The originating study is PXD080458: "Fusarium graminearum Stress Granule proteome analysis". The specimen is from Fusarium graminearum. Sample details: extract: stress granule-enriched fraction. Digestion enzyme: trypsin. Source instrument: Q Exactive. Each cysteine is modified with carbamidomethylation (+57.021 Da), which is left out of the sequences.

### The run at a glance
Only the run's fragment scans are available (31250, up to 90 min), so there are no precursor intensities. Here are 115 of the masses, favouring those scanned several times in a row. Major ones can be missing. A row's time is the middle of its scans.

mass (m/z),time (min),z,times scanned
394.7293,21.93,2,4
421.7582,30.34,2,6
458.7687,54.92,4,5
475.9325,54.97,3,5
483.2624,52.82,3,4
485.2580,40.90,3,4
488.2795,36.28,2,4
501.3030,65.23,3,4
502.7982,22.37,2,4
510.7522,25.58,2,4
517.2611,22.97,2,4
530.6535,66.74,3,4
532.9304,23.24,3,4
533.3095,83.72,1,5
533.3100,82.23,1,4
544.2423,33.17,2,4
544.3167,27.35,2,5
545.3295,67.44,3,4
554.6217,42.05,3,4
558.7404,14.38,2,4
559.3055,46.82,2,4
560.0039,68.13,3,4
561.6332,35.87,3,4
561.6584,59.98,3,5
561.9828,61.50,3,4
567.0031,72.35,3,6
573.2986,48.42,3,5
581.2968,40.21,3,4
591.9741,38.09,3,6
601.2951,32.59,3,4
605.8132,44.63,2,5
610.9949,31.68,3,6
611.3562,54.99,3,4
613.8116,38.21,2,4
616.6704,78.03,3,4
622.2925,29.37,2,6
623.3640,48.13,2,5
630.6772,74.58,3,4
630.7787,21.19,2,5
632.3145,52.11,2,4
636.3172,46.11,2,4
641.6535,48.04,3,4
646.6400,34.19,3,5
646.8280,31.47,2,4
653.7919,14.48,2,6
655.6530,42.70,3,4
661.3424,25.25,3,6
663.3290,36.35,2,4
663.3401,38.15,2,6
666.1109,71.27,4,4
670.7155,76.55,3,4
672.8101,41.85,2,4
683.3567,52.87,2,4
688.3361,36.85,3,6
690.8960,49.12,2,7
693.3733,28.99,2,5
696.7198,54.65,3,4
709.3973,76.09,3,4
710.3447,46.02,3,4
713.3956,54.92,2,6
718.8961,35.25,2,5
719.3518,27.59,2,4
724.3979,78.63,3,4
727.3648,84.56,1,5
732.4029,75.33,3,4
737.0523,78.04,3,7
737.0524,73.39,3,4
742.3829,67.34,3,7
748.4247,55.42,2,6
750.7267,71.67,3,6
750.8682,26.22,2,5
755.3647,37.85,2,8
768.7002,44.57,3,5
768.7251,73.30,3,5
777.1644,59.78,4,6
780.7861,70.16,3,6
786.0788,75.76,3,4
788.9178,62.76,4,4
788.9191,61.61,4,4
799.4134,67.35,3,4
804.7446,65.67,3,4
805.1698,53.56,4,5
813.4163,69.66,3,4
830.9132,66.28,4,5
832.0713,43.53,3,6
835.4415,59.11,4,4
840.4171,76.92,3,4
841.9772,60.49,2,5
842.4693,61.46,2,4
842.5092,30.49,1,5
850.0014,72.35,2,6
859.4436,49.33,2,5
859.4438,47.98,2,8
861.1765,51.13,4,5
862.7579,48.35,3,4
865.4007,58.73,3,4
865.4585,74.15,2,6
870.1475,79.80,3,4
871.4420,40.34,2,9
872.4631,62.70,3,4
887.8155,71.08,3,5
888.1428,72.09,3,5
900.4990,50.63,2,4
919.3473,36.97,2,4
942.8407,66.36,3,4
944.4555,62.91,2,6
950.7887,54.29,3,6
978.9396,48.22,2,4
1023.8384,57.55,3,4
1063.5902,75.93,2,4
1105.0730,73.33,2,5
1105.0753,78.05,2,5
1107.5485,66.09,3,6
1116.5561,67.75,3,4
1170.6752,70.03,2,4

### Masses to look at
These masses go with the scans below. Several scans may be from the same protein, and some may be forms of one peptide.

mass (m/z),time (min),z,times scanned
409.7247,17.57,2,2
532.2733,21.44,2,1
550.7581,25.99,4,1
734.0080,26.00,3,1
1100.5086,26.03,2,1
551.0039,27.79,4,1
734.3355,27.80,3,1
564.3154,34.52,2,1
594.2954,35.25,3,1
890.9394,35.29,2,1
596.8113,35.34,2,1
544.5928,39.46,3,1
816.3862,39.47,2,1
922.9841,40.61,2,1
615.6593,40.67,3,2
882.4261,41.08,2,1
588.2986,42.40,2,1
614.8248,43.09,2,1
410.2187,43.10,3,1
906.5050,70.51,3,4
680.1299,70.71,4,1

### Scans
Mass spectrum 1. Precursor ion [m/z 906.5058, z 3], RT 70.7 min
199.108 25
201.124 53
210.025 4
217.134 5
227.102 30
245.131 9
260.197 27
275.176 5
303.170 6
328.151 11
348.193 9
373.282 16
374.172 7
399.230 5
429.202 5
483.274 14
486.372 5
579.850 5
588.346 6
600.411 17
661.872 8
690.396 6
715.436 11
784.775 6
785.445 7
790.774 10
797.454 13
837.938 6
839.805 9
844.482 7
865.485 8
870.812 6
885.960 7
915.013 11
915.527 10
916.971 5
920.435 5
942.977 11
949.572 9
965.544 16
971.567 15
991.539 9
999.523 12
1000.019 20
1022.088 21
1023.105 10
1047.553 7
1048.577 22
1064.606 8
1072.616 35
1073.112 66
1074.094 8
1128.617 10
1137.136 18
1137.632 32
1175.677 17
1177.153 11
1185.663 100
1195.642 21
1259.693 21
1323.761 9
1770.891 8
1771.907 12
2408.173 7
Assigned peaks: y2+ (260.197) | y3+ (373.282) | y4+ (486.372) | y5+ (600.411) | y6+ (715.436) | y7+ (844.482) | y8+ (991.539) | y9+ (1048.577) | y10+ (1195.642) | y15++ (865.485) | y16++ (915.013) | y17++ (971.567) | y18++ (1022.088) | y19++ (1072.616) | y20++ (1137.136) | y21++ (1185.663) | y21+++ (790.774) | y22+++ (839.805) | b2+ (201.124) | b3+ (348.193) | y20-NH3++ (1128.617) | y21-NH3++ (1177.153) | internal PE-CO (199.108) | internal FP-CO (217.134) | internal PE (227.102) | internal FP (245.131) | internal PET (328.151) | internal FPE (374.172) | internal PETT (429.202) | y19++ 13C (1073.112) | y20++ 13C (1137.632)
Proposed sequence: SLFPETTIVRPAPIFGFEDNLLLK
Assignment confidence: confident
Source protein: Chromosome 4, complete genome (FG07957.1, I1S8S9, Gibberella zeae)

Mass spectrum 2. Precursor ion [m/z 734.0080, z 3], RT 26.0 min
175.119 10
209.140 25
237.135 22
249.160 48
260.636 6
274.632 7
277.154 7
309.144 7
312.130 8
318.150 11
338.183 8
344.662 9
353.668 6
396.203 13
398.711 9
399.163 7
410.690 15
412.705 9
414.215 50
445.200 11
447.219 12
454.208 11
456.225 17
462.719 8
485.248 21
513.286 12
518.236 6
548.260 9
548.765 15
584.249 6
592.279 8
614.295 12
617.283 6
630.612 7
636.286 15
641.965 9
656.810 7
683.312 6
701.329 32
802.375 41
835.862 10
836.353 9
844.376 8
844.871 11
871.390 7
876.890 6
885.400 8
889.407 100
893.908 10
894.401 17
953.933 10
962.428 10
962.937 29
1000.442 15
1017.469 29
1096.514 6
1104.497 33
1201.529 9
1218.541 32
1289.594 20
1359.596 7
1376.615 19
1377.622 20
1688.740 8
Assigned peaks: y1+ (175.119) | y2+ (338.183) | y3+ (485.248) | y4+ (614.295) | y5+ (701.329) | y6+ (802.375) | y7+ (889.407) | y7++ (445.200) | y8+ (1017.469) | y9+ (1104.497) | y10+ (1218.541) | y11+ (1289.594) | y12+ (1376.615) | y15++ (844.376) | y16++ (893.908) | y17++ (962.428) | b2+ (277.154) | b3+ (414.215) | b4+ (513.286) | b7++ (412.705) | b8++ (456.225) | b10+ (1096.514) | b10++ (548.765) | b11++ (592.279) | y5-H2O+ (683.312) | y7-H2O+ (871.390) | y8-NH3+ (1000.442) | y10-NH3+ (1201.529) | y11-H2O++ (636.286) | y12-NH3+ (1359.596) | y15-NH3++ (835.862) | y16-NH3++ (885.400) | y17-NH3++ (953.933) | b3-H2O+ (396.203) | b8-H2O++ (447.219) | a2+ (249.160) | internal HV-CO (209.140) | internal HV (237.135) | internal SSH (312.130) | internal SSHS (399.163) | y15++ 13C (844.871) | y12+ 13C (1377.622)
Proposed sequence: YIHVSSHSANSQSTSEFYR
Assignment confidence: confident
Source protein: Chromosome 4, complete genome (FG07957.1, I1S8S9, Gibberella zeae)

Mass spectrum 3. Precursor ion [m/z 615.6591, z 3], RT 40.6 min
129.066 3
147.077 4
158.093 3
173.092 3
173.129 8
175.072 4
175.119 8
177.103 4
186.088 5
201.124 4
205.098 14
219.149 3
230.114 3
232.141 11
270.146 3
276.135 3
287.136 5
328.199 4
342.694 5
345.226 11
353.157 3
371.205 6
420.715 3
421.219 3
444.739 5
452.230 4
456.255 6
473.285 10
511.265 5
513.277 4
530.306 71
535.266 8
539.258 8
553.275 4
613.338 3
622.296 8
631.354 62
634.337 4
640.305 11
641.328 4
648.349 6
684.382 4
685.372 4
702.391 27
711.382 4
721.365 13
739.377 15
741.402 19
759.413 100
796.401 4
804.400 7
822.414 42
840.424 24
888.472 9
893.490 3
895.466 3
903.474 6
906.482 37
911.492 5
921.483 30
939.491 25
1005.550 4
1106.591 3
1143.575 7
Assigned peaks: y1+ (175.119) | y2+ (232.141) | y3+ (345.226) | y4+ (473.285) | y5+ (530.306) | y6+ (631.354) | y7+ (702.391) | y8+ (759.413) | y9+ (906.482) | y10+ (1005.550) | y11+ (1106.591) | b2+ (175.072) | b6+ (539.258) | b7+ (640.305) | b8+ (739.377) | b9+ (840.424) | b9++ (420.715) | b10+ (939.491) | b12+ (1143.575) | y1-NH3+ (158.093) | y3-NH3+ (328.199) | y4-NH3+ (456.255) | y5-NH3+ (513.277) | y6-H2O+ (613.338) | y7-H2O+ (684.382) | y7-H2O++ (342.694) | y8-H2O+ (741.402) | y8-H2O++ (371.205) | y9-H2O+ (888.472) | y9-H2O++ (444.739) | b3-H2O+ (270.146) | b7-H2O+ (622.296) | b8-H2O+ (721.365) | b9-H2O+ (822.414) | b10-H2O+ (921.483) | a2+ (147.077) | a6+ (511.265) | a8+ (711.382) | a10+ (911.492) | internal GA (129.066) | internal AT (173.092) | internal SL-CO (173.129) | internal FG-CO (177.103) | internal GQ (186.088) | internal SL (201.124) | internal FG (205.098) | internal GAT (230.114) | internal FGA (276.135) | internal TGQ (287.136) | internal GGHT (353.157) | b9++ 13C (421.219)
Proposed sequence: SSLGGHTVTVFGATGQLGR
Assignment confidence: confident
Source protein: Chromosome 4, complete genome (FG07957.1, I1S8S9, Gibberella zeae)

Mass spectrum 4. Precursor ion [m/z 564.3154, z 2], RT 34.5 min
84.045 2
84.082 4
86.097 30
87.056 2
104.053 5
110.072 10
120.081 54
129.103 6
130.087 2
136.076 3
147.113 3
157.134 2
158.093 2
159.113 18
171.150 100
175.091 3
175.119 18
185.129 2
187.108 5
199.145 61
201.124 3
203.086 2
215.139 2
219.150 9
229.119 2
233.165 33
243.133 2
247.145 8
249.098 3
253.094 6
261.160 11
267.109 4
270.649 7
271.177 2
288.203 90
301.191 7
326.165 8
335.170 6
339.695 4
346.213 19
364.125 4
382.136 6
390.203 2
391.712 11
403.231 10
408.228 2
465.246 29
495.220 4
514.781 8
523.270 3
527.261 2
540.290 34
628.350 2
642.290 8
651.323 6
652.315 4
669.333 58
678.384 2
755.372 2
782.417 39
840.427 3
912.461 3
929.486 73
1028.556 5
Assigned peaks: y1+ (175.119) | y2+ (288.203) | y3+ (403.231) | y4+ (540.290) | y4++ (270.649) | y5+ (669.333) | y5++ (335.170) | y6+ (782.417) | y6++ (391.712) | y7+ (929.486) | y7++ (465.246) | y8+ (1028.556) | y8++ (514.781) | b2+ (199.145) | b3+ (346.213) | b7+ (840.427) | y1-NH3+ (158.093) | y2-NH3+ (271.177) | y5-H2O+ (651.323) | y5-H2O++ (326.165) | y7-NH3+ (912.461) | a2+ (171.150) | internal DL-CO (201.124) | internal IE-CO (215.139) | internal VF-CO (219.150) | internal DL (229.119) | internal FI-CO (233.165) | internal IE (243.133) | internal VF (247.145) | internal EH-H2O (249.098) | internal HD (253.094) | internal FI (261.160) | internal EH (267.109) | internal EHD-H2O (364.125) | internal EHD (382.136) | internal FIE (390.203) | internal IEHD (495.220) | internal FIEH (527.261) | E-H2O immonium (84.045) | L/I immonium (86.097) | H immonium (110.072) | F immonium (120.081)
Proposed sequence: VVFIEHDLR
Assignment confidence: confident
Source protein: Chromosome 4, complete genome (FG07957.1, I1S8S9, Gibberella zeae)

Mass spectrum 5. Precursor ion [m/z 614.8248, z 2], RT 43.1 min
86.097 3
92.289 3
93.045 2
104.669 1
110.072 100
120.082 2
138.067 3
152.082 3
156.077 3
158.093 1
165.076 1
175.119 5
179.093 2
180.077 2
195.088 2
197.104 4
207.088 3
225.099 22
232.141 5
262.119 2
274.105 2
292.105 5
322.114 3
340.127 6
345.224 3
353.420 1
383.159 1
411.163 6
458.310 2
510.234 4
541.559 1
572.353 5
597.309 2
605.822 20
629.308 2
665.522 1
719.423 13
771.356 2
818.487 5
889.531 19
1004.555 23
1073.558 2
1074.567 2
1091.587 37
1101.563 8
Assigned peaks: y1+ (175.119) | y2+ (232.141) | y3+ (345.224) | y4+ (458.310) | y5+ (572.353) | y6+ (719.423) | y7+ (818.487) | y8+ (889.531) | y9+ (1004.555) | y10+ (1091.587) | b2+ (225.099) | b3+ (340.127) | b4+ (411.163) | b5+ (510.234) | y1-NH3+ (158.093) | y10-NH3+ (1074.567) | b2-H2O+ (207.088) | b3-H2O+ (322.114) | a2+ (197.104) | precursor-H2O++ (605.822) | internal FN (262.119) | internal SDA (274.105) | L/I immonium (86.097) | H immonium (110.072) | F immonium (120.082)
Proposed sequence: HSDAVFNLIGR
Assignment confidence: confident
Source protein: Chromosome 4, complete genome (FG07957.1, I1S8S9, Gibberella zeae)

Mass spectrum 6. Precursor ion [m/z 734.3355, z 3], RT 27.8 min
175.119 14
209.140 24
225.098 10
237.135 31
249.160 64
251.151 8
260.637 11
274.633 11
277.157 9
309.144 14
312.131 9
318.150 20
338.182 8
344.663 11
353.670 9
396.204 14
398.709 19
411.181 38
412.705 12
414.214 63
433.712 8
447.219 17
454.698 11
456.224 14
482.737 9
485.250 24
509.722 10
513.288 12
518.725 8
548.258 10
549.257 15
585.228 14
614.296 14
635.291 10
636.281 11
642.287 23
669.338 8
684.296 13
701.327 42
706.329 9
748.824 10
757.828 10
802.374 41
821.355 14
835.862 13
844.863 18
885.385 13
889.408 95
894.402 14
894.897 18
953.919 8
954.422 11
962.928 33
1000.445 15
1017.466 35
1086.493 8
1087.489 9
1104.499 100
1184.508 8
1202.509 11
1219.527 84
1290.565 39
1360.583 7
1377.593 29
Against scan 2, this peptide measures about 0.98 Da heavier. The peaks in common include scan 2's y2+, y3+, y4+, y5+, y6+, y7+, y8+ and y9+. Moved by the same mass, divided by the ion's charge: that scan's b10++ to 549.257, y10+ to 1219.527, y11+ to 1290.565, y12+ to 1377.593, y15++ to 844.863.
Assigned peaks: y1+ (175.119) | y2+ (338.182) | y3+ (485.250) | y4+ (614.296) | y5+ (701.327) | y6+ (802.374) | y7+ (889.408) | y8+ (1017.466) | y9+ (1104.499) | y10+ (1219.527) | y11+ (1290.565) | y12+ (1377.593) | y13++ (757.828) | y15++ (844.863) | y16++ (894.402) | y17++ (962.928) | y17+++ (642.287) | b2+ (277.157) | b3+ (414.214) | b4+ (513.288) | b7++ (412.705) | b8++ (456.224) | b10++ (549.257) | y5-NH3+ (684.296) | y8-NH3+ (1000.445) | y9-H2O+ (1086.493) | y10-NH3+ (1202.509) | y13-H2O++ (748.824) | y15-H2O++ (835.862) | y16-H2O++ (885.385) | y17-H2O++ (953.919) | y17-NH3++ (954.422) | b3-H2O+ (396.204) | b6-H2O+ (669.338) | b8-H2O++ (447.219) | b9-H2O++ (482.737) | a2+ (249.160) | internal HV-CO (209.140) | internal SH (225.098) | internal HV (237.135) | internal IH (251.151) | internal SSH (312.131) | y16++ 13C (894.897) | y9-H2O+ 13C (1087.489)
Proposed sequence: YIHVSSHSAN(deam)SQSTSEFYR
Assignment confidence: confident
Source protein: Chromosome 4, complete genome (FG07957.1, I1S8S9, Gibberella zeae)

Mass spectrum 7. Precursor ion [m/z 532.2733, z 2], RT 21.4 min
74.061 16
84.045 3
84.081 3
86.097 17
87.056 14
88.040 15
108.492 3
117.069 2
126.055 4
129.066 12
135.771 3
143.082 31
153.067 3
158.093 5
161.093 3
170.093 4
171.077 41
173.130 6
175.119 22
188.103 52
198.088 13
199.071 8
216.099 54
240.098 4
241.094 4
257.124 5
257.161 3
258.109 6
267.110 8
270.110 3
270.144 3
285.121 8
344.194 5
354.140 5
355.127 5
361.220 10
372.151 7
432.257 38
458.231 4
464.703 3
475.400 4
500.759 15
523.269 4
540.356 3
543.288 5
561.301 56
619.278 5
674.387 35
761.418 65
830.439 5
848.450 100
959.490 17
Assigned peaks: y1+ (175.119) | y3+ (361.220) | y4+ (432.257) | y5+ (561.301) | y6+ (674.387) | y7+ (761.418) | y8+ (848.450) | b2+ (216.099) | y1-NH3+ (158.093) | y2-NH3+ (257.161) | y3-NH3+ (344.194) | y5-H2O+ (543.288) | y8-H2O+ (830.439) | b2-H2O+ (198.088) | b2-NH3+ (199.071) | b3-H2O+ (285.121) | b4-H2O+ (372.151) | a1+ (87.056) | a2+ (188.103) | precursor-H2O++ (523.269) | T immonium (74.061) | E-H2O immonium (84.045) | L/I immonium (86.097)
Proposed sequence: NTSSIEASVR
Assignment confidence: confident
Source protein: Chromosome 4, complete genome (FG07957.1, I1S8S9, Gibberella zeae)

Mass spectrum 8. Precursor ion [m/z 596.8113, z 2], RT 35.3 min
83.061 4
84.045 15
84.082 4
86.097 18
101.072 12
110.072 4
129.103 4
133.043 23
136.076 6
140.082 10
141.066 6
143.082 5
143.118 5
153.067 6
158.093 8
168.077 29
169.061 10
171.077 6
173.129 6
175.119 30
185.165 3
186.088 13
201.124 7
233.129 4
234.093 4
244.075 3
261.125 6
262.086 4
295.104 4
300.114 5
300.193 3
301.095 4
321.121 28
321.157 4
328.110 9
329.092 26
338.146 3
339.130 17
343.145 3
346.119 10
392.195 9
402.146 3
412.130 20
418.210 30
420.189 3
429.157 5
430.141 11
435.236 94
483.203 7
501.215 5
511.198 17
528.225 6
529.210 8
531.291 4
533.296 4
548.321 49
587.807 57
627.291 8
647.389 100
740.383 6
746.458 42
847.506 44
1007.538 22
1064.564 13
Assigned peaks: y1+ (175.119) | y3+ (435.236) | y4+ (548.321) | y5+ (647.389) | y6+ (746.458) | y7+ (847.506) | y8+ (1007.538) | y9+ (1064.564) | b2+ (186.088) | b3+ (346.119) | y2-NH3+ (321.157) | y3-NH3+ (418.210) | y4-NH3+ (531.291) | b2-H2O+ (168.077) | b2-NH3+ (169.061) | b3-H2O+ (328.110) | b3-NH3+ (329.092) | b4-H2O+ (429.157) | b4-NH3+ (430.141) | b5-H2O+ (528.225) | b5-NH3+ (529.210) | b6-H2O+ (627.291) | b7-H2O+ (740.383) | a1+ (101.072) | a2+ (158.093) | precursor-H2O++ (587.807) | internal TV-CO (173.129) | internal TV (201.124) | internal PY-CO (233.129) | internal CT-CO (234.093) | internal CT-H2O (244.075) | internal PY (261.125) | internal CT (262.086) | internal TVV (300.193) | Q-NH3 immonium (84.045) | L/I immonium (86.097) | C(cam) immonium (133.043) | Y immonium (136.076)
Proposed sequence: QGCTVVIPYR
Assignment confidence: confident
Source protein: Chromosome 4, complete genome (FG07957.1, I1S8S9, Gibberella zeae)

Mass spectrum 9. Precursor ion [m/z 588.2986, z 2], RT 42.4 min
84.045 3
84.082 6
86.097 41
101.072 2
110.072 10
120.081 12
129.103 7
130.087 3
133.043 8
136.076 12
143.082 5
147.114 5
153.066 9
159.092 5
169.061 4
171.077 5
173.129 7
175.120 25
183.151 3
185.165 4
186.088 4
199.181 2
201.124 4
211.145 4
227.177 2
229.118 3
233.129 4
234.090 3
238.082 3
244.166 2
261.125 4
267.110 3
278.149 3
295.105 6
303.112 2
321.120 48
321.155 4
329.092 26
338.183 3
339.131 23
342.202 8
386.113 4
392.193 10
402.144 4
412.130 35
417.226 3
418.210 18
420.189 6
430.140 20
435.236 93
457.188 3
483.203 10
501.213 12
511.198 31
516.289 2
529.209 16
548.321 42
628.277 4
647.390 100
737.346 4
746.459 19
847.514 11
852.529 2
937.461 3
Against scan 8, this peptide measures about 17.03 Da lighter. The peaks in common include that scan's y1+, y3+, y4+, y5+, y6+ and y7+. Moved by the same mass: that scan's b2+ to 169.061, b3+ to 329.092.
Assigned peaks: y1+ (175.120) | y2+ (338.183) | y3+ (435.236) | y4+ (548.321) | y5+ (647.390) | y6+ (746.459) | y7+ (847.514) | b2+ (169.061) | b3+ (329.092) | b4+ (430.140) | b5+ (529.209) | b6+ (628.277) | y2-NH3+ (321.155) | y3-H2O+ (417.226) | y3-NH3+ (418.210) | b4-H2O+ (412.130) | b5-H2O+ (511.198) | a1+ (84.045) | a4+ (402.144) | a5+ (501.213) | internal TV-CO (173.129) | internal IP-CO (183.151) | internal TV (201.124) | internal IP (211.145) | internal PY-CO (233.129) | internal PY (261.125) | L/I immonium (86.097) | Q immonium (101.072) | C(cam) immonium (133.043) | Y immonium (136.076)
Proposed sequence: (pyro)-QGCTVVIPYR
Assignment confidence: confident
Source protein: Chromosome 4, complete genome (FG07957.1, I1S8S9, Gibberella zeae)

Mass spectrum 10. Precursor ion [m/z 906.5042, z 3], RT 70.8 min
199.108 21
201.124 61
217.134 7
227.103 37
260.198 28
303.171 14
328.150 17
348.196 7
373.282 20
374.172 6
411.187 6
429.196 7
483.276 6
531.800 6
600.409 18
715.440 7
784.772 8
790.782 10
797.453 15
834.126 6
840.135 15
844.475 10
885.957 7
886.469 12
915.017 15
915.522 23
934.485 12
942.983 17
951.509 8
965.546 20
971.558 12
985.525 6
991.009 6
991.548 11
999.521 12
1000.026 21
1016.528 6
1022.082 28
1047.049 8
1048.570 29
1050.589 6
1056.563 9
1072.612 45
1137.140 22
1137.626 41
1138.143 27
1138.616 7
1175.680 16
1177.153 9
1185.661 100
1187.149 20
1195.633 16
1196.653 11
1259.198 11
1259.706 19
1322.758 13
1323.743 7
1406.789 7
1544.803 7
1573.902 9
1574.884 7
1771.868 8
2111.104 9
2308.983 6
Same precursor as scan 1 and at about the same time. Shared peaks include scan 1's y9+, y10+, y16++, y17++, y18++, y19++, y20++ and y21++.
Assigned peaks: y2+ (260.198) | y3+ (373.282) | y5+ (600.409) | y6+ (715.440) | y7+ (844.475) | y8+ (991.548) | y9+ (1048.570) | y10+ (1195.633) | y16++ (915.017) | y17++ (971.558) | y18++ (1022.082) | y19++ (1072.612) | y20++ (1137.140) | y21++ (1185.661) | y22++ (1259.198) | b2+ (201.124) | b3+ (348.196) | y21-NH3++ (1177.153) | internal PE-CO (199.108) | internal PE (227.103) | internal PET (328.150) | internal FPE (374.172) | internal PETT (429.196) | y16++ 13C (915.522) | y22++ 13C (1259.706)
Proposed sequence: SLFPETTIVRPAPIFGFEDNLLLK
Assignment confidence: confident
Source protein: Chromosome 4, complete genome (FG07957.1, I1S8S9, Gibberella zeae)

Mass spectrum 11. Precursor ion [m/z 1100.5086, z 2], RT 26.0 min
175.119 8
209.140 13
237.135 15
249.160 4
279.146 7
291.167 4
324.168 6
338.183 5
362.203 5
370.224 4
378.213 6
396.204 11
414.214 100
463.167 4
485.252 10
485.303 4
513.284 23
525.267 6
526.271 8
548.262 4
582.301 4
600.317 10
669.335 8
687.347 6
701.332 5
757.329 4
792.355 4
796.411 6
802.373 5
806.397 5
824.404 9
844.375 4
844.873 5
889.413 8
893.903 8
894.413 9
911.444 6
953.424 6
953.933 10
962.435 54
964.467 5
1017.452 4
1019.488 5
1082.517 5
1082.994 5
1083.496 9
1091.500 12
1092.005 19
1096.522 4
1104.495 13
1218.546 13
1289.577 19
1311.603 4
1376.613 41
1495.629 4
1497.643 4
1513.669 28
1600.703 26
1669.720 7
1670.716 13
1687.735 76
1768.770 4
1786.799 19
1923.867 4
Same neutral mass as scan 2, in a different charge state and at about the same time. Shared peaks include that scan's y8+, y9+, y10+, y11+, y12+, y15++, y16++ and y17++.
Assigned peaks: y1+ (175.119) | y2+ (338.183) | y3+ (485.252) | y5+ (701.332) | y6+ (802.373) | y7+ (889.413) | y8+ (1017.452) | y9+ (1104.495) | y10+ (1218.546) | y11+ (1289.577) | y12+ (1376.613) | y13+ (1513.669) | y13++ (757.329) | y14+ (1600.703) | y15+ (1687.735) | y15++ (844.375) | y16+ (1786.799) | y16++ (893.903) | y17+ (1923.867) | y17++ (962.435) | b3+ (414.214) | b4+ (513.284) | b5+ (600.317) | b6+ (687.347) | b7+ (824.404) | b8+ (911.444) | b10+ (1096.522) | b12+ (1311.603) | y15-H2O+ (1669.720) | y15-NH3+ (1670.716) | y16-H2O+ (1768.770) | y17-H2O++ (953.424) | y17-NH3++ (953.933) | b3-H2O+ (396.204) | b5-H2O+ (582.301) | b6-H2O+ (669.335) | b7-H2O+ (806.397) | b9-H2O+ (964.467) | a2+ (249.160) | a7+ (796.411) | precursor-H2O++ (1091.500) | precursor-NH3++ (1092.005) | internal HV-CO (209.140) | internal HV (237.135) | internal HVS (324.168) | y15++ 13C (844.873)
Proposed sequence: YIHVSSHSANSQSTSEFYR
Assignment confidence: confident
Source protein: Chromosome 4, complete genome (FG07957.1, I1S8S9, Gibberella zeae)

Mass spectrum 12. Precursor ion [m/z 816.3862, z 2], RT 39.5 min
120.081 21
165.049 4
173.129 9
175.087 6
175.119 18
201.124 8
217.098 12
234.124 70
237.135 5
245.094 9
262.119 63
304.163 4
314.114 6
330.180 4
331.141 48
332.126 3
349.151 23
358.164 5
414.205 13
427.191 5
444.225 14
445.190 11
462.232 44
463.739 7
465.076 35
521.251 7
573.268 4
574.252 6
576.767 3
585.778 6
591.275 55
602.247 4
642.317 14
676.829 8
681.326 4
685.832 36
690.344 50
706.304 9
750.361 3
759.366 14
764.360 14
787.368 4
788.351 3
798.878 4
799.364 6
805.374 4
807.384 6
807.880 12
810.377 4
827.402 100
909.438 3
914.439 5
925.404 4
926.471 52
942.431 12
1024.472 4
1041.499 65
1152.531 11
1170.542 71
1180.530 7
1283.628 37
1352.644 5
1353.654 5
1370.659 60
Assigned peaks: y1+ (175.119) | y2+ (304.163) | y6+ (690.344) | y7+ (827.402) | y7++ (414.205) | y8+ (926.471) | y8++ (463.739) | y11+ (1283.628) | y11++ (642.317) | y12+ (1370.659) | y12++ (685.832) | y13++ (759.366) | b2+ (262.119) | b3+ (349.151) | b4+ (462.232) | b5+ (591.275) | b6+ (706.304) | b7+ (805.374) | b8+ (942.431) | b9+ (1041.499) | b9++ (521.251) | b10+ (1170.542) | b10++ (585.778) | y7-NH3+ (810.377) | y8-NH3+ (909.438) | y12-H2O+ (1352.644) | y12-H2O++ (676.829) | y13-H2O++ (750.361) | b2-NH3+ (245.094) | b3-H2O+ (331.141) | b3-NH3+ (332.126) | b4-H2O+ (444.225) | b5-H2O+ (573.268) | b5-NH3+ (574.252) | b7-H2O+ (787.368) | b7-NH3+ (788.351) | b8-NH3+ (925.404) | b9-NH3+ (1024.472) | b10-H2O+ (1152.531) | b10-H2O++ (576.767) | a2+ (234.124) | a8+ (914.439) | precursor-H2O++ (807.384) | precursor-NH3++ (807.880) | internal SL-CO (173.129) | internal SL (201.124) | internal VH (237.135) | internal LED (358.164) | internal SLED (445.190) | F immonium (120.081) | y12-H2O+ 13C (1353.654)
Proposed sequence: NFSLEDVHVEGTER
Assignment confidence: confident
Source protein: Chromosome 4, complete genome (FG07957.1, I1S8S9, Gibberella zeae)

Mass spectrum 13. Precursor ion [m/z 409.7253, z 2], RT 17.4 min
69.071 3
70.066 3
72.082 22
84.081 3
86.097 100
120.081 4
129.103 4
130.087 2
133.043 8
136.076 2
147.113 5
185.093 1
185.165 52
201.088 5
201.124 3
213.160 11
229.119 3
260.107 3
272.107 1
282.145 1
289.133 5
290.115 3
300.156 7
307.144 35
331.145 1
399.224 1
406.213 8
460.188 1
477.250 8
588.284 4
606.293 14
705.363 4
Assigned peaks: y1+ (147.113) | y2+ (307.144) | y3+ (406.213) | y4+ (477.250) | y5+ (606.293) | y6+ (705.363) | b2+ (213.160) | y1-H2O+ (129.103) | y1-NH3+ (130.087) | y2-H2O+ (289.133) | y2-NH3+ (290.115) | y5-H2O+ (588.284) | a2+ (185.165) | internal EA (201.088) | internal VE-CO (201.124) | internal VE (229.119) | internal VC (260.107) | internal VEA-H2O (282.145) | internal VEA (300.156) | internal AVC (331.145) | internal VEAV (399.224) | internal EAVC (460.188) | V immonium (72.082) | K-NH3 immonium (84.081) | L/I immonium (86.097) | C(cam) immonium (133.043)
Proposed sequence: IVEAVCK
Assignment confidence: confident
Source protein: Chromosome 4, complete genome (FG07957.1, I1S8S9, Gibberella zeae)

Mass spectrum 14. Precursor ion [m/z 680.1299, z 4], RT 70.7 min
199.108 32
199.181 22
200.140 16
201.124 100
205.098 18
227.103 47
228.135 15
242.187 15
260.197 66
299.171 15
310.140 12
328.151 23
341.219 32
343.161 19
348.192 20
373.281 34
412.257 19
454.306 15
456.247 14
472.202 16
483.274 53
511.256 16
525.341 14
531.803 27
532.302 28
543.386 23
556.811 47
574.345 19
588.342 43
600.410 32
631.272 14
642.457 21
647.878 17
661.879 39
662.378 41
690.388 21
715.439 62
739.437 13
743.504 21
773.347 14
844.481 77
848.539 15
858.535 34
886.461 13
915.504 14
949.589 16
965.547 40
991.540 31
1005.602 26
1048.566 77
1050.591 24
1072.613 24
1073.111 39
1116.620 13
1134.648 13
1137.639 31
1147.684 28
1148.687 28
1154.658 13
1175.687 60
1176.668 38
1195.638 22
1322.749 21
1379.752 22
The same neutral mass as scan 10, at another charge and at about the same time. The peaks in common include scan 10's y3+, y5+, y6+, y7+, y8+, y9+, y10+ and y19++.
Assigned peaks: y2+ (260.197) | y3+ (373.281) | y5+ (600.410) | y6+ (715.439) | y7+ (844.481) | y8+ (991.540) | y9+ (1048.566) | y10+ (1195.638) | y19++ (1072.613) | b2+ (201.124) | b3+ (348.192) | y2-H2O+ (242.187) | y21-H2O++ (1176.668) | internal PET-H2O (310.140) | internal PET (328.151) | internal NLL (341.219) | internal DNL (343.161) | internal NLLL (454.306) | internal DNLL (456.247) | internal EDNL (472.202) | y19++ 13C (1073.111)
Proposed sequence: SLFPETTIVRPAPIFGFEDNLLLK
Assignment confidence: probable
Source protein: Chromosome 4, complete genome (FG07957.1, I1S8S9, Gibberella zeae)

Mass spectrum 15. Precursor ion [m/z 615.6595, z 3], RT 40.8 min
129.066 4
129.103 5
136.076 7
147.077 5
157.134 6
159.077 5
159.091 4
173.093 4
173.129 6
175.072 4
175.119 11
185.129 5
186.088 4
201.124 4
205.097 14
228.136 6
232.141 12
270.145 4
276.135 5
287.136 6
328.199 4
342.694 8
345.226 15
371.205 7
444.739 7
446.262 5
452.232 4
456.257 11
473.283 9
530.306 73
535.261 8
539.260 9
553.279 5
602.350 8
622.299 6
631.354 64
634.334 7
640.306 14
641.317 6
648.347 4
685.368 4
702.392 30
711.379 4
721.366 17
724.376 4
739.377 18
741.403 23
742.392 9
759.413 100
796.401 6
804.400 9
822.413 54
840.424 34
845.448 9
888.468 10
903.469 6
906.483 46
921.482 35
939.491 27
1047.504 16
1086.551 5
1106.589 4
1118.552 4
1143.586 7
The same precursor as scan 3 and at about the same time. The peaks in common include scan 3's y3+, y4+, y5+, y6+, y7+, y8+, y9+ and y11+.
Assigned peaks: y1+ (175.119) | y2+ (232.141) | y3+ (345.226) | y4+ (473.283) | y5+ (530.306) | y6+ (631.354) | y7+ (702.392) | y8+ (759.413) | y9+ (906.483) | y11+ (1106.589) | b2+ (175.072) | b6+ (539.260) | b7+ (640.306) | b8+ (739.377) | b9+ (840.424) | b10+ (939.491) | b12+ (1143.586) | y3-NH3+ (328.199) | y4-NH3+ (456.257) | y7-NH3+ (685.368) | y7-H2O++ (342.694) | y8-H2O+ (741.403) | y8-NH3+ (742.392) | y8-H2O++ (371.205) | y9-H2O+ (888.468) | y9-H2O++ (444.739) | b3-H2O+ (270.145) | b7-H2O+ (622.299) | b8-H2O+ (721.366) | b9-H2O+ (822.413) | b10-H2O+ (921.482) | a2+ (147.077) | a8+ (711.379) | internal GA (129.066) | internal TG (159.077) | internal AT (173.093) | internal SL-CO (173.129) | internal GQ (186.088) | internal SL (201.124) | internal FG (205.097) | internal LGG (228.136) | internal FGA (276.135) | internal TGQ (287.136)
Proposed sequence: SSLGGHTVTVFGATGQLGR
Assignment confidence: confident
Source protein: Chromosome 4, complete genome (FG07957.1, I1S8S9, Gibberella zeae)

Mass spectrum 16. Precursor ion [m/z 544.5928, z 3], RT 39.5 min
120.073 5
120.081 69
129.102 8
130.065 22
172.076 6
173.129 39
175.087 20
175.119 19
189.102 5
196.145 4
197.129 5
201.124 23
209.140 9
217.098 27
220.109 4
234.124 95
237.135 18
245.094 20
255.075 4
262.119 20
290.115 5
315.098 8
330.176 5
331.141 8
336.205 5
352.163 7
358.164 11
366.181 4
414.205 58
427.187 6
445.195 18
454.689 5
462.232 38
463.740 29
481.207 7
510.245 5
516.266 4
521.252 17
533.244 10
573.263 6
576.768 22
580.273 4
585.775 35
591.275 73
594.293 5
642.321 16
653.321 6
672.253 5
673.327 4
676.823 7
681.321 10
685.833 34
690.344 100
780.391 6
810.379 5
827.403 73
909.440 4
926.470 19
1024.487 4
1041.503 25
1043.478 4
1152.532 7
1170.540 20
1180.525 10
The same neutral mass as scan 12, in a different charge state and at about the same time. Shared peaks include that scan's y1+, y6+, y7+, y7++, y8+, y8++, y11++ and y12++.
Assigned peaks: y1+ (175.119) | y6+ (690.344) | y7+ (827.403) | y7++ (414.205) | y8+ (926.470) | y8++ (463.740) | y11++ (642.321) | y12++ (685.833) | b2+ (262.119) | b4+ (462.232) | b5+ (591.275) | b9+ (1041.503) | b9++ (521.252) | b10+ (1170.540) | b10++ (585.775) | y7-NH3+ (810.379) | y8-NH3+ (909.440) | y12-H2O++ (676.823) | b2-NH3+ (245.094) | b3-H2O+ (331.141) | b5-H2O+ (573.263) | b10-H2O+ (1152.532) | b10-H2O++ (576.768) | a2+ (234.124) | internal SL-CO (173.129) | internal SL (201.124) | internal VH-CO (209.140) | internal VH (237.135) | internal VHV (336.205) | internal DVH (352.163) | internal LED (358.164) | internal HVE (366.181) | internal SLED (445.195) | internal EDVH (481.207) | F immonium (120.081)
Proposed sequence: NFSLEDVHVEGTER
Assignment confidence: confident
Source protein: Chromosome 4, complete genome (FG07957.1, I1S8S9, Gibberella zeae)

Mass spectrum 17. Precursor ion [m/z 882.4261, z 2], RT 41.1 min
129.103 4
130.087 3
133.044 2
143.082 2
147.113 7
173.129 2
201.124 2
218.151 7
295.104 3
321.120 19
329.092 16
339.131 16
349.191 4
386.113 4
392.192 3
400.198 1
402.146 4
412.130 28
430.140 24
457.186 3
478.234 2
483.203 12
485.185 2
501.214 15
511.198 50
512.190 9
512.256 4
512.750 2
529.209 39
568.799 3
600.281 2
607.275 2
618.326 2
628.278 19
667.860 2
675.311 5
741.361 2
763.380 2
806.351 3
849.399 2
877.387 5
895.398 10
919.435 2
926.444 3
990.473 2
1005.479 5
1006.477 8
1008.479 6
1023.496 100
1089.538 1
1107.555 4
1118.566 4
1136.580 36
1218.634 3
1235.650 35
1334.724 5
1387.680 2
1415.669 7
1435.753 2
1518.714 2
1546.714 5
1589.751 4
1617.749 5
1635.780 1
Against scan 9, this peptide measures about 588.26 Da heavier. Shared peaks include scan 9's b3+, b4+, b5+ and b6+. Shifted by that mass: scan 9's y1+ to 763.380 (y6+ here), y2+ to 926.444 (y7+ here), y3+ to 1023.496 (y8+ here), y4+ to 1136.580 (y9+ here), y5+ to 1235.650 (y10+ here).
Assigned peaks: y1+ (147.113) | y2+ (218.151) | y3+ (349.191) | y4+ (478.234) | y5+ (607.275) | y6+ (763.380) | y7+ (926.444) | y8+ (1023.496) | y8++ (512.256) | y9+ (1136.580) | y9++ (568.799) | y10+ (1235.650) | y10++ (618.326) | y11+ (1334.724) | y11++ (667.860) | y12+ (1435.753) | b3+ (329.092) | b4+ (430.140) | b5+ (529.209) | b6+ (628.278) | b7+ (741.361) | b12+ (1415.669) | b13+ (1546.714) | b14+ (1617.749) | y1-H2O+ (129.103) | y1-NH3+ (130.087) | y2-NH3+ (201.124) | y8-H2O+ (1005.479) | y8-NH3+ (1006.477) | y9-H2O+ (1118.566) | y10-NH3+ (1218.634) | y14-NH3+ (1635.780) | b4-H2O+ (412.130) | b5-H2O+ (511.198) | a4+ (402.146) | a5+ (501.214) | a6+ (600.281) | a12+ (1387.680) | a13+ (1518.714) | a14+ (1589.751) | internal PYREE (675.311) | internal PYREEM (806.351) | C(cam) immonium (133.044)
Proposed sequence: (pyro)-QGCTVVIPYREEMAK
Assignment confidence: confident
Source protein: Chromosome 4, complete genome (FG07957.1, I1S8S9, Gibberella zeae)

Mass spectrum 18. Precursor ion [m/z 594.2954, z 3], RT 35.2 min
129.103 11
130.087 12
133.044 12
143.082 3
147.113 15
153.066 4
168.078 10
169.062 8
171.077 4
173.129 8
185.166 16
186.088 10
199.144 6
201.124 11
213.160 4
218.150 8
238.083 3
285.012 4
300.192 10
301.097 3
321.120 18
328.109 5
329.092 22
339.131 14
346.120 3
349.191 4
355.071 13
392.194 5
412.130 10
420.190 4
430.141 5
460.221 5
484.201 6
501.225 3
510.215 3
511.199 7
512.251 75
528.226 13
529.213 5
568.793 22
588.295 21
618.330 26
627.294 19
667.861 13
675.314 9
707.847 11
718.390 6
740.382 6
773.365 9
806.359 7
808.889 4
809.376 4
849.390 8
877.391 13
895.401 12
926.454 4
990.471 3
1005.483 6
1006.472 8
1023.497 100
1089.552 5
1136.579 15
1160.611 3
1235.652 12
Against scan 17, the neutral mass is about 17.03 Da heavier. The peaks in common include that scan's y3+, y8+, y8++, y9+, y9++, y10+, y10++ and y11++. Shifted by that mass: scan 17's b3+ to 346.120.
Assigned peaks: y1+ (147.113) | y2+ (218.150) | y3+ (349.191) | y8+ (1023.497) | y8++ (512.251) | y9+ (1136.579) | y9++ (568.793) | y10+ (1235.652) | y10++ (618.330) | y11++ (667.861) | y12++ (718.390) | b2+ (186.088) | b3+ (346.120) | y1-H2O+ (129.103) | y1-NH3+ (130.087) | y2-NH3+ (201.124) | y4-H2O+ (460.221) | y8-H2O+ (1005.483) | y8-NH3+ (1006.472) | b2-H2O+ (168.078) | b2-NH3+ (169.062) | b3-H2O+ (328.109) | b3-NH3+ (329.092) | b4-NH3+ (430.141) | b5-H2O+ (528.226) | b5-NH3+ (529.213) | b6-H2O+ (627.294) | b7-H2O+ (740.382) | b12-H2O++ (707.847) | b13-H2O++ (773.365) | b14-H2O++ (808.889) | b14-NH3++ (809.376) | precursor-H2O+++ (588.295) | internal VI-CO (185.166) | internal VV (199.144) | internal VI (213.160) | internal TVV (300.192) | internal PYREE (675.314) | C(cam) immonium (133.044)
Proposed sequence: QGCTVVIPYREEMAK
Assignment confidence: confident
Source protein: Chromosome 4, complete genome (FG07957.1, I1S8S9, Gibberella zeae)

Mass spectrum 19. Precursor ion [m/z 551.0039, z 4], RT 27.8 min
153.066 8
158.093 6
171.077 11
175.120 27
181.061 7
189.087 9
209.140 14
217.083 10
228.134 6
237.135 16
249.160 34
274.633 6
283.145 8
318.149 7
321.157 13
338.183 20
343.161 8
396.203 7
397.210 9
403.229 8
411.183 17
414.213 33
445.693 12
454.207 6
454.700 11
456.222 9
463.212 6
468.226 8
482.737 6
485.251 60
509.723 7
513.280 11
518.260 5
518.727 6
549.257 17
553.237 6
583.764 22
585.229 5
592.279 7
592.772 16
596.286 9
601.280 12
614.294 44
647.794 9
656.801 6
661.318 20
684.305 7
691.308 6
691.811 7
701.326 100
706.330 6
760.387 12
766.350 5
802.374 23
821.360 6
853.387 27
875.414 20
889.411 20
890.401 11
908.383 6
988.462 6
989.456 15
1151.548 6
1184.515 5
The same neutral mass as scan 6, in a different charge state and at about the same time. Recurring here: that scan's b10++, y1+, y2+, y3+, y4+, y5+, y6+ and y7+.
Assigned peaks: y1+ (175.120) | y2+ (338.183) | y3+ (485.251) | y4+ (614.294) | y5+ (701.326) | y6+ (802.374) | y7+ (889.411) | b3+ (414.213) | b4+ (513.280) | b8++ (456.222) | b10++ (549.257) | b11++ (592.772) | b12++ (656.801) | y1-NH3+ (158.093) | y2-NH3+ (321.157) | y3-NH3+ (468.226) | y4-H2O+ (596.286) | y5-NH3+ (684.305) | b3-H2O+ (396.203) | b9-H2O++ (482.737) | b11-H2O++ (583.764) | b12-H2O++ (647.794) | b13-H2O++ (691.308) | a2+ (249.160) | internal ST-H2O (171.077) | internal ST (189.087) | internal HV-CO (209.140) | internal SE (217.083) | internal HV (237.135) | b13-H2O++ 13C (691.811)
Proposed sequence: YIHVSSHSAN(deam)SQSTSEFYR
Assignment confidence: probable
Source protein: Chromosome 4, complete genome (FG07957.1, I1S8S9, Gibberella zeae)

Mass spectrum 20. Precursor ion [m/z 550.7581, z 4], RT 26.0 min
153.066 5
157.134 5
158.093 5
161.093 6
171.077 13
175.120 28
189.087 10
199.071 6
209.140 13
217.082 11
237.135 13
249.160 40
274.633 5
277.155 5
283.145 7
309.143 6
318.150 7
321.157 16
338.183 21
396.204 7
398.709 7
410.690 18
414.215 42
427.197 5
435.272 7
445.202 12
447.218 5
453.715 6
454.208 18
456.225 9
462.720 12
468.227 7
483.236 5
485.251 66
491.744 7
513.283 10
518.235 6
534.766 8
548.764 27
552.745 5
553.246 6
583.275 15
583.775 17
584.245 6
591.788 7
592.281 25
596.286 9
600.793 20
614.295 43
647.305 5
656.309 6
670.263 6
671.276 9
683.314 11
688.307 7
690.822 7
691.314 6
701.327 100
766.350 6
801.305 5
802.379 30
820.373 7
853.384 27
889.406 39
The same neutral mass as scan 11, in a different charge state and at about the same time. The peaks in common include scan 11's b3+, b4+, y1+, y2+, y3+, y5+, y6+ and y7+.
Assigned peaks: y1+ (175.120) | y2+ (338.183) | y3+ (485.251) | y4+ (614.295) | y5+ (701.327) | y6+ (802.379) | y7+ (889.406) | b2+ (277.155) | b3+ (414.215) | b4+ (513.283) | b8++ (456.225) | b9++ (491.744) | b10++ (548.764) | b11++ (592.281) | b12++ (656.309) | y1-NH3+ (158.093) | y2-NH3+ (321.157) | y3-NH3+ (468.227) | y4-H2O+ (596.286) | y5-H2O+ (683.314) | b3-H2O+ (396.204) | b8-H2O++ (447.218) | b11-H2O++ (583.275) | b12-H2O++ (647.305) | b13-H2O++ (690.822) | b13-NH3++ (691.314) | a2+ (249.160) | internal ST-CO (161.093) | internal ST-H2O (171.077) | internal ST (189.087) | internal SE-H2O (199.071) | internal HV-CO (209.140) | internal SE (217.082) | internal HV (237.135) | b11-H2O++ 13C (583.775)
Proposed sequence: YIHVSSHSANSQSTSEFYR
Assignment confidence: confident
Source protein: Chromosome 4, complete genome (FG07957.1, I1S8S9, Gibberella zeae)

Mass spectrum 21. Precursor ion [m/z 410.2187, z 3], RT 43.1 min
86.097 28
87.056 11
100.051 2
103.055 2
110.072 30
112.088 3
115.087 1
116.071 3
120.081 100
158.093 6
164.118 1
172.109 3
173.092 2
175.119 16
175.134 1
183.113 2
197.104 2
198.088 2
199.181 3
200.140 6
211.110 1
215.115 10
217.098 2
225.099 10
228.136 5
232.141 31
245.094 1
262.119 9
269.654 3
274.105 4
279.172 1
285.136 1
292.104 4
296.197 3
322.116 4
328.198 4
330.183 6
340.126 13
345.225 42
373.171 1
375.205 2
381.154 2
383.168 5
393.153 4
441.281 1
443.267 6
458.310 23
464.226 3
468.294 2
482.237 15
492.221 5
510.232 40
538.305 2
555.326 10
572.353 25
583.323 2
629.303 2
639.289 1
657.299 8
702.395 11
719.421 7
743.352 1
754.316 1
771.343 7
The same neutral mass as scan 5, at another charge and at about the same time. The peaks in common include scan 5's b3+, b5+, y1+, y2+, y3+, y4+, y5+ and y6+.
Assigned peaks: y1+ (175.119) | y2+ (232.141) | y3+ (345.225) | y4+ (458.310) | y5+ (572.353) | y6+ (719.421) | b2+ (225.099) | b3+ (340.126) | b5+ (510.232) | b6+ (657.299) | b7+ (771.343) | y1-NH3+ (158.093) | y2-NH3+ (215.115) | y3-NH3+ (328.198) | y4-NH3+ (441.281) | y5-NH3+ (555.326) | y6-NH3+ (702.395) | b3-H2O+ (322.116) | b4-H2O+ (393.153) | b5-H2O+ (492.221) | b6-H2O+ (639.289) | b7-NH3+ (754.316) | a2+ (197.104) | a5+ (482.237) | a6+ (629.303) | a7+ (743.352) | internal NL-CO (200.140) | internal NL (228.136) | internal FN (262.119) | internal SDA (274.105) | internal SDAV (373.171) | internal FNL (375.205) | L/I immonium (86.097) | N immonium (87.056) | H immonium (110.072) | R-NH3 immonium (112.088) | F immonium (120.081)
Proposed sequence: HSDAVFNLIGR
Assignment confidence: confident
Source protein: Chromosome 4, complete genome (FG07957.1, I1S8S9, Gibberella zeae)

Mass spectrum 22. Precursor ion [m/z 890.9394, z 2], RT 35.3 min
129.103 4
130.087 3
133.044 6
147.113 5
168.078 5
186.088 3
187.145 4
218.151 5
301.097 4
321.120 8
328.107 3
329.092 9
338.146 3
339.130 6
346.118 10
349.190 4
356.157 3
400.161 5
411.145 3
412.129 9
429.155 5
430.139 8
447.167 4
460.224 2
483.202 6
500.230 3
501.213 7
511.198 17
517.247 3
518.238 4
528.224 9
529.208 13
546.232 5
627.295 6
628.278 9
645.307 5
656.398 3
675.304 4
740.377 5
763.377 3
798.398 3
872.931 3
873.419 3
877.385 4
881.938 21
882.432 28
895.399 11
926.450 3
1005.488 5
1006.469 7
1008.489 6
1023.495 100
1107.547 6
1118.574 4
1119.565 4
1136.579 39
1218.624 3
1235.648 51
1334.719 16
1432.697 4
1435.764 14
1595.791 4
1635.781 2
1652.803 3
Same neutral mass as scan 18, at another charge and at about the same time. The peaks in common include scan 18's b2+, b3+, y1+, y2+, y3+, y8+, y9+ and y10+.
Assigned peaks: y1+ (147.113) | y2+ (218.151) | y3+ (349.190) | y6+ (763.377) | y7+ (926.450) | y8+ (1023.495) | y9+ (1136.579) | y10+ (1235.648) | y11+ (1334.719) | y12+ (1435.764) | y13+ (1595.791) | y13++ (798.398) | y14+ (1652.803) | b2+ (186.088) | b3+ (346.118) | b4+ (447.167) | b5+ (546.232) | b6+ (645.307) | b12+ (1432.697) | y1-H2O+ (129.103) | y1-NH3+ (130.087) | y4-H2O+ (460.224) | y8-H2O+ (1005.488) | y8-NH3+ (1006.469) | y9-H2O+ (1118.574) | y9-NH3+ (1119.565) | y10-NH3+ (1218.624) | y14-NH3+ (1635.781) | b2-H2O+ (168.078) | b3-H2O+ (328.107) | b3-NH3+ (329.092) | b4-H2O+ (429.155) | b4-NH3+ (430.139) | b5-H2O+ (528.224) | b5-NH3+ (529.208) | b6-H2O+ (627.295) | b6-NH3+ (628.278) | b7-H2O+ (740.377) | a5+ (518.238) | precursor-H2O++ (881.938) | precursor-NH3++ (882.432) | C(cam) immonium (133.044)
Proposed sequence: QGCTVVIPYREEMAK
Assignment confidence: confident
Source protein: Chromosome 4, complete genome (FG07957.1, I1S8S9, Gibberella zeae)

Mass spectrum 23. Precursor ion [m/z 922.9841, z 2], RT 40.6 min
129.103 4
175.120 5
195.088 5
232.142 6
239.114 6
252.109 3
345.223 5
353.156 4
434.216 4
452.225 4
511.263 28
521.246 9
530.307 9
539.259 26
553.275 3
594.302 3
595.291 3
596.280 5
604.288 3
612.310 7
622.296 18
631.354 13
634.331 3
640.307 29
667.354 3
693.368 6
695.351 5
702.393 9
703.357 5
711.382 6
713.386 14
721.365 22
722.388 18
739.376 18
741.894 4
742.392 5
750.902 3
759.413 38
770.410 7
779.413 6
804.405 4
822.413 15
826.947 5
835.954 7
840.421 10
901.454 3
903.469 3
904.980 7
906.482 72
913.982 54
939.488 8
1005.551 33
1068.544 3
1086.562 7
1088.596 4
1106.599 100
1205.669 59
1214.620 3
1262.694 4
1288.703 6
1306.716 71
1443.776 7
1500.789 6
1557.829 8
Same neutral mass as scan 3, at another charge and at about the same time. Shared peaks include that scan's y3+, y5+, y6+, y7+, y8+, y9+, y10+ and y11+.
Assigned peaks: y1+ (175.120) | y2+ (232.142) | y3+ (345.223) | y5+ (530.307) | y6+ (631.354) | y7+ (702.393) | y8+ (759.413) | y9+ (906.482) | y10+ (1005.551) | y11+ (1106.599) | y12+ (1205.669) | y13+ (1306.716) | y14+ (1443.776) | y14++ (722.388) | y15+ (1500.789) | y15++ (750.902) | y16+ (1557.829) | y16++ (779.413) | y17++ (835.954) | b6+ (539.259) | b7+ (640.307) | b8+ (739.376) | b9+ (840.421) | b10+ (939.488) | b11+ (1086.562) | b13+ (1214.620) | y8-NH3+ (742.392) | y11-H2O+ (1088.596) | y13-H2O+ (1288.703) | y14-H2O++ (713.386) | y15-H2O++ (741.894) | y16-H2O++ (770.410) | y17-H2O++ (826.947) | b6-H2O+ (521.246) | b7-H2O+ (622.296) | b8-H2O+ (721.365) | b9-H2O+ (822.413) | b11-H2O+ (1068.544) | a6+ (511.263) | a7+ (612.310) | a8+ (711.382) | precursor-H2O++ (913.982) | internal GH (195.088) | internal HT (239.114) | internal GGH (252.109) | internal GGHT (353.156)
Proposed sequence: SSLGGHTVTVFGATGQLGR
Assignment confidence: confident
Source protein: Chromosome 4, complete genome (FG07957.1, I1S8S9, Gibberella zeae)

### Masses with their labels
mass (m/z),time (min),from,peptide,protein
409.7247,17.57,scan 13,IVEAVCK,"Chromosome 4, complete genome (I1S8S9)"
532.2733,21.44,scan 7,NTSSIEASVR,"Chromosome 4, complete genome (I1S8S9)"
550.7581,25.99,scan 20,YIHVSSHSANSQSTSEFYR,"Chromosome 4, complete genome (I1S8S9)"
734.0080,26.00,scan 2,YIHVSSHSANSQSTSEFYR,"Chromosome 4, complete genome (I1S8S9)"
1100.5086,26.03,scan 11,YIHVSSHSANSQSTSEFYR,"Chromosome 4, complete genome (I1S8S9)"
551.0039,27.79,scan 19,YIHVSSHSAN(deam)SQSTSEFYR,"Chromosome 4, complete genome (I1S8S9)"
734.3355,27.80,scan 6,YIHVSSHSAN(deam)SQSTSEFYR,"Chromosome 4, complete genome (I1S8S9)"
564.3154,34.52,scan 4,VVFIEHDLR,"Chromosome 4, complete genome (I1S8S9)"
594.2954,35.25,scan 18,QGCTVVIPYREEMAK,"Chromosome 4, complete genome (I1S8S9)"
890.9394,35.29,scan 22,QGCTVVIPYREEMAK,"Chromosome 4, complete genome (I1S8S9)"
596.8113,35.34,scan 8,QGCTVVIPYR,"Chromosome 4, complete genome (I1S8S9)"
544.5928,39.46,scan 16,NFSLEDVHVEGTER,"Chromosome 4, complete genome (I1S8S9)"
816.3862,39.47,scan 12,NFSLEDVHVEGTER,"Chromosome 4, complete genome (I1S8S9)"
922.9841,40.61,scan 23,SSLGGHTVTVFGATGQLGR,"Chromosome 4, complete genome (I1S8S9)"
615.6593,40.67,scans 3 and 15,SSLGGHTVTVFGATGQLGR,"Chromosome 4, complete genome (I1S8S9)"
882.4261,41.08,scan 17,(pyro)-QGCTVVIPYREEMAK,"Chromosome 4, complete genome (I1S8S9)"
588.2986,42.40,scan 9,(pyro)-QGCTVVIPYR,"Chromosome 4, complete genome (I1S8S9)"
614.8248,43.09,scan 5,HSDAVFNLIGR,"Chromosome 4, complete genome (I1S8S9)"
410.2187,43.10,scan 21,HSDAVFNLIGR,"Chromosome 4, complete genome (I1S8S9)"
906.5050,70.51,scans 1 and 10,SLFPETTIVRPAPIFGFEDNLLLK,"Chromosome 4, complete genome (I1S8S9)"
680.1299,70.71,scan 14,SLFPETTIVRPAPIFGFEDNLLLK,"Chromosome 4, complete genome (I1S8S9)"

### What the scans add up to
- Scans 1, 2, 3, 4, 5, 6, 7, 8, 9, 10, 11, 12, 13, 14, 15, 16, 17, 18, 19, 20, 21, 22 and 23: 10 peptides of Chromosome 4, complete genome (FG07957.1, I1S8S9, Gibberella zeae). These scans cover residues 44-62, 71-85, 97-126, 132-152, 158-176 and 187-210 of its 375 residues.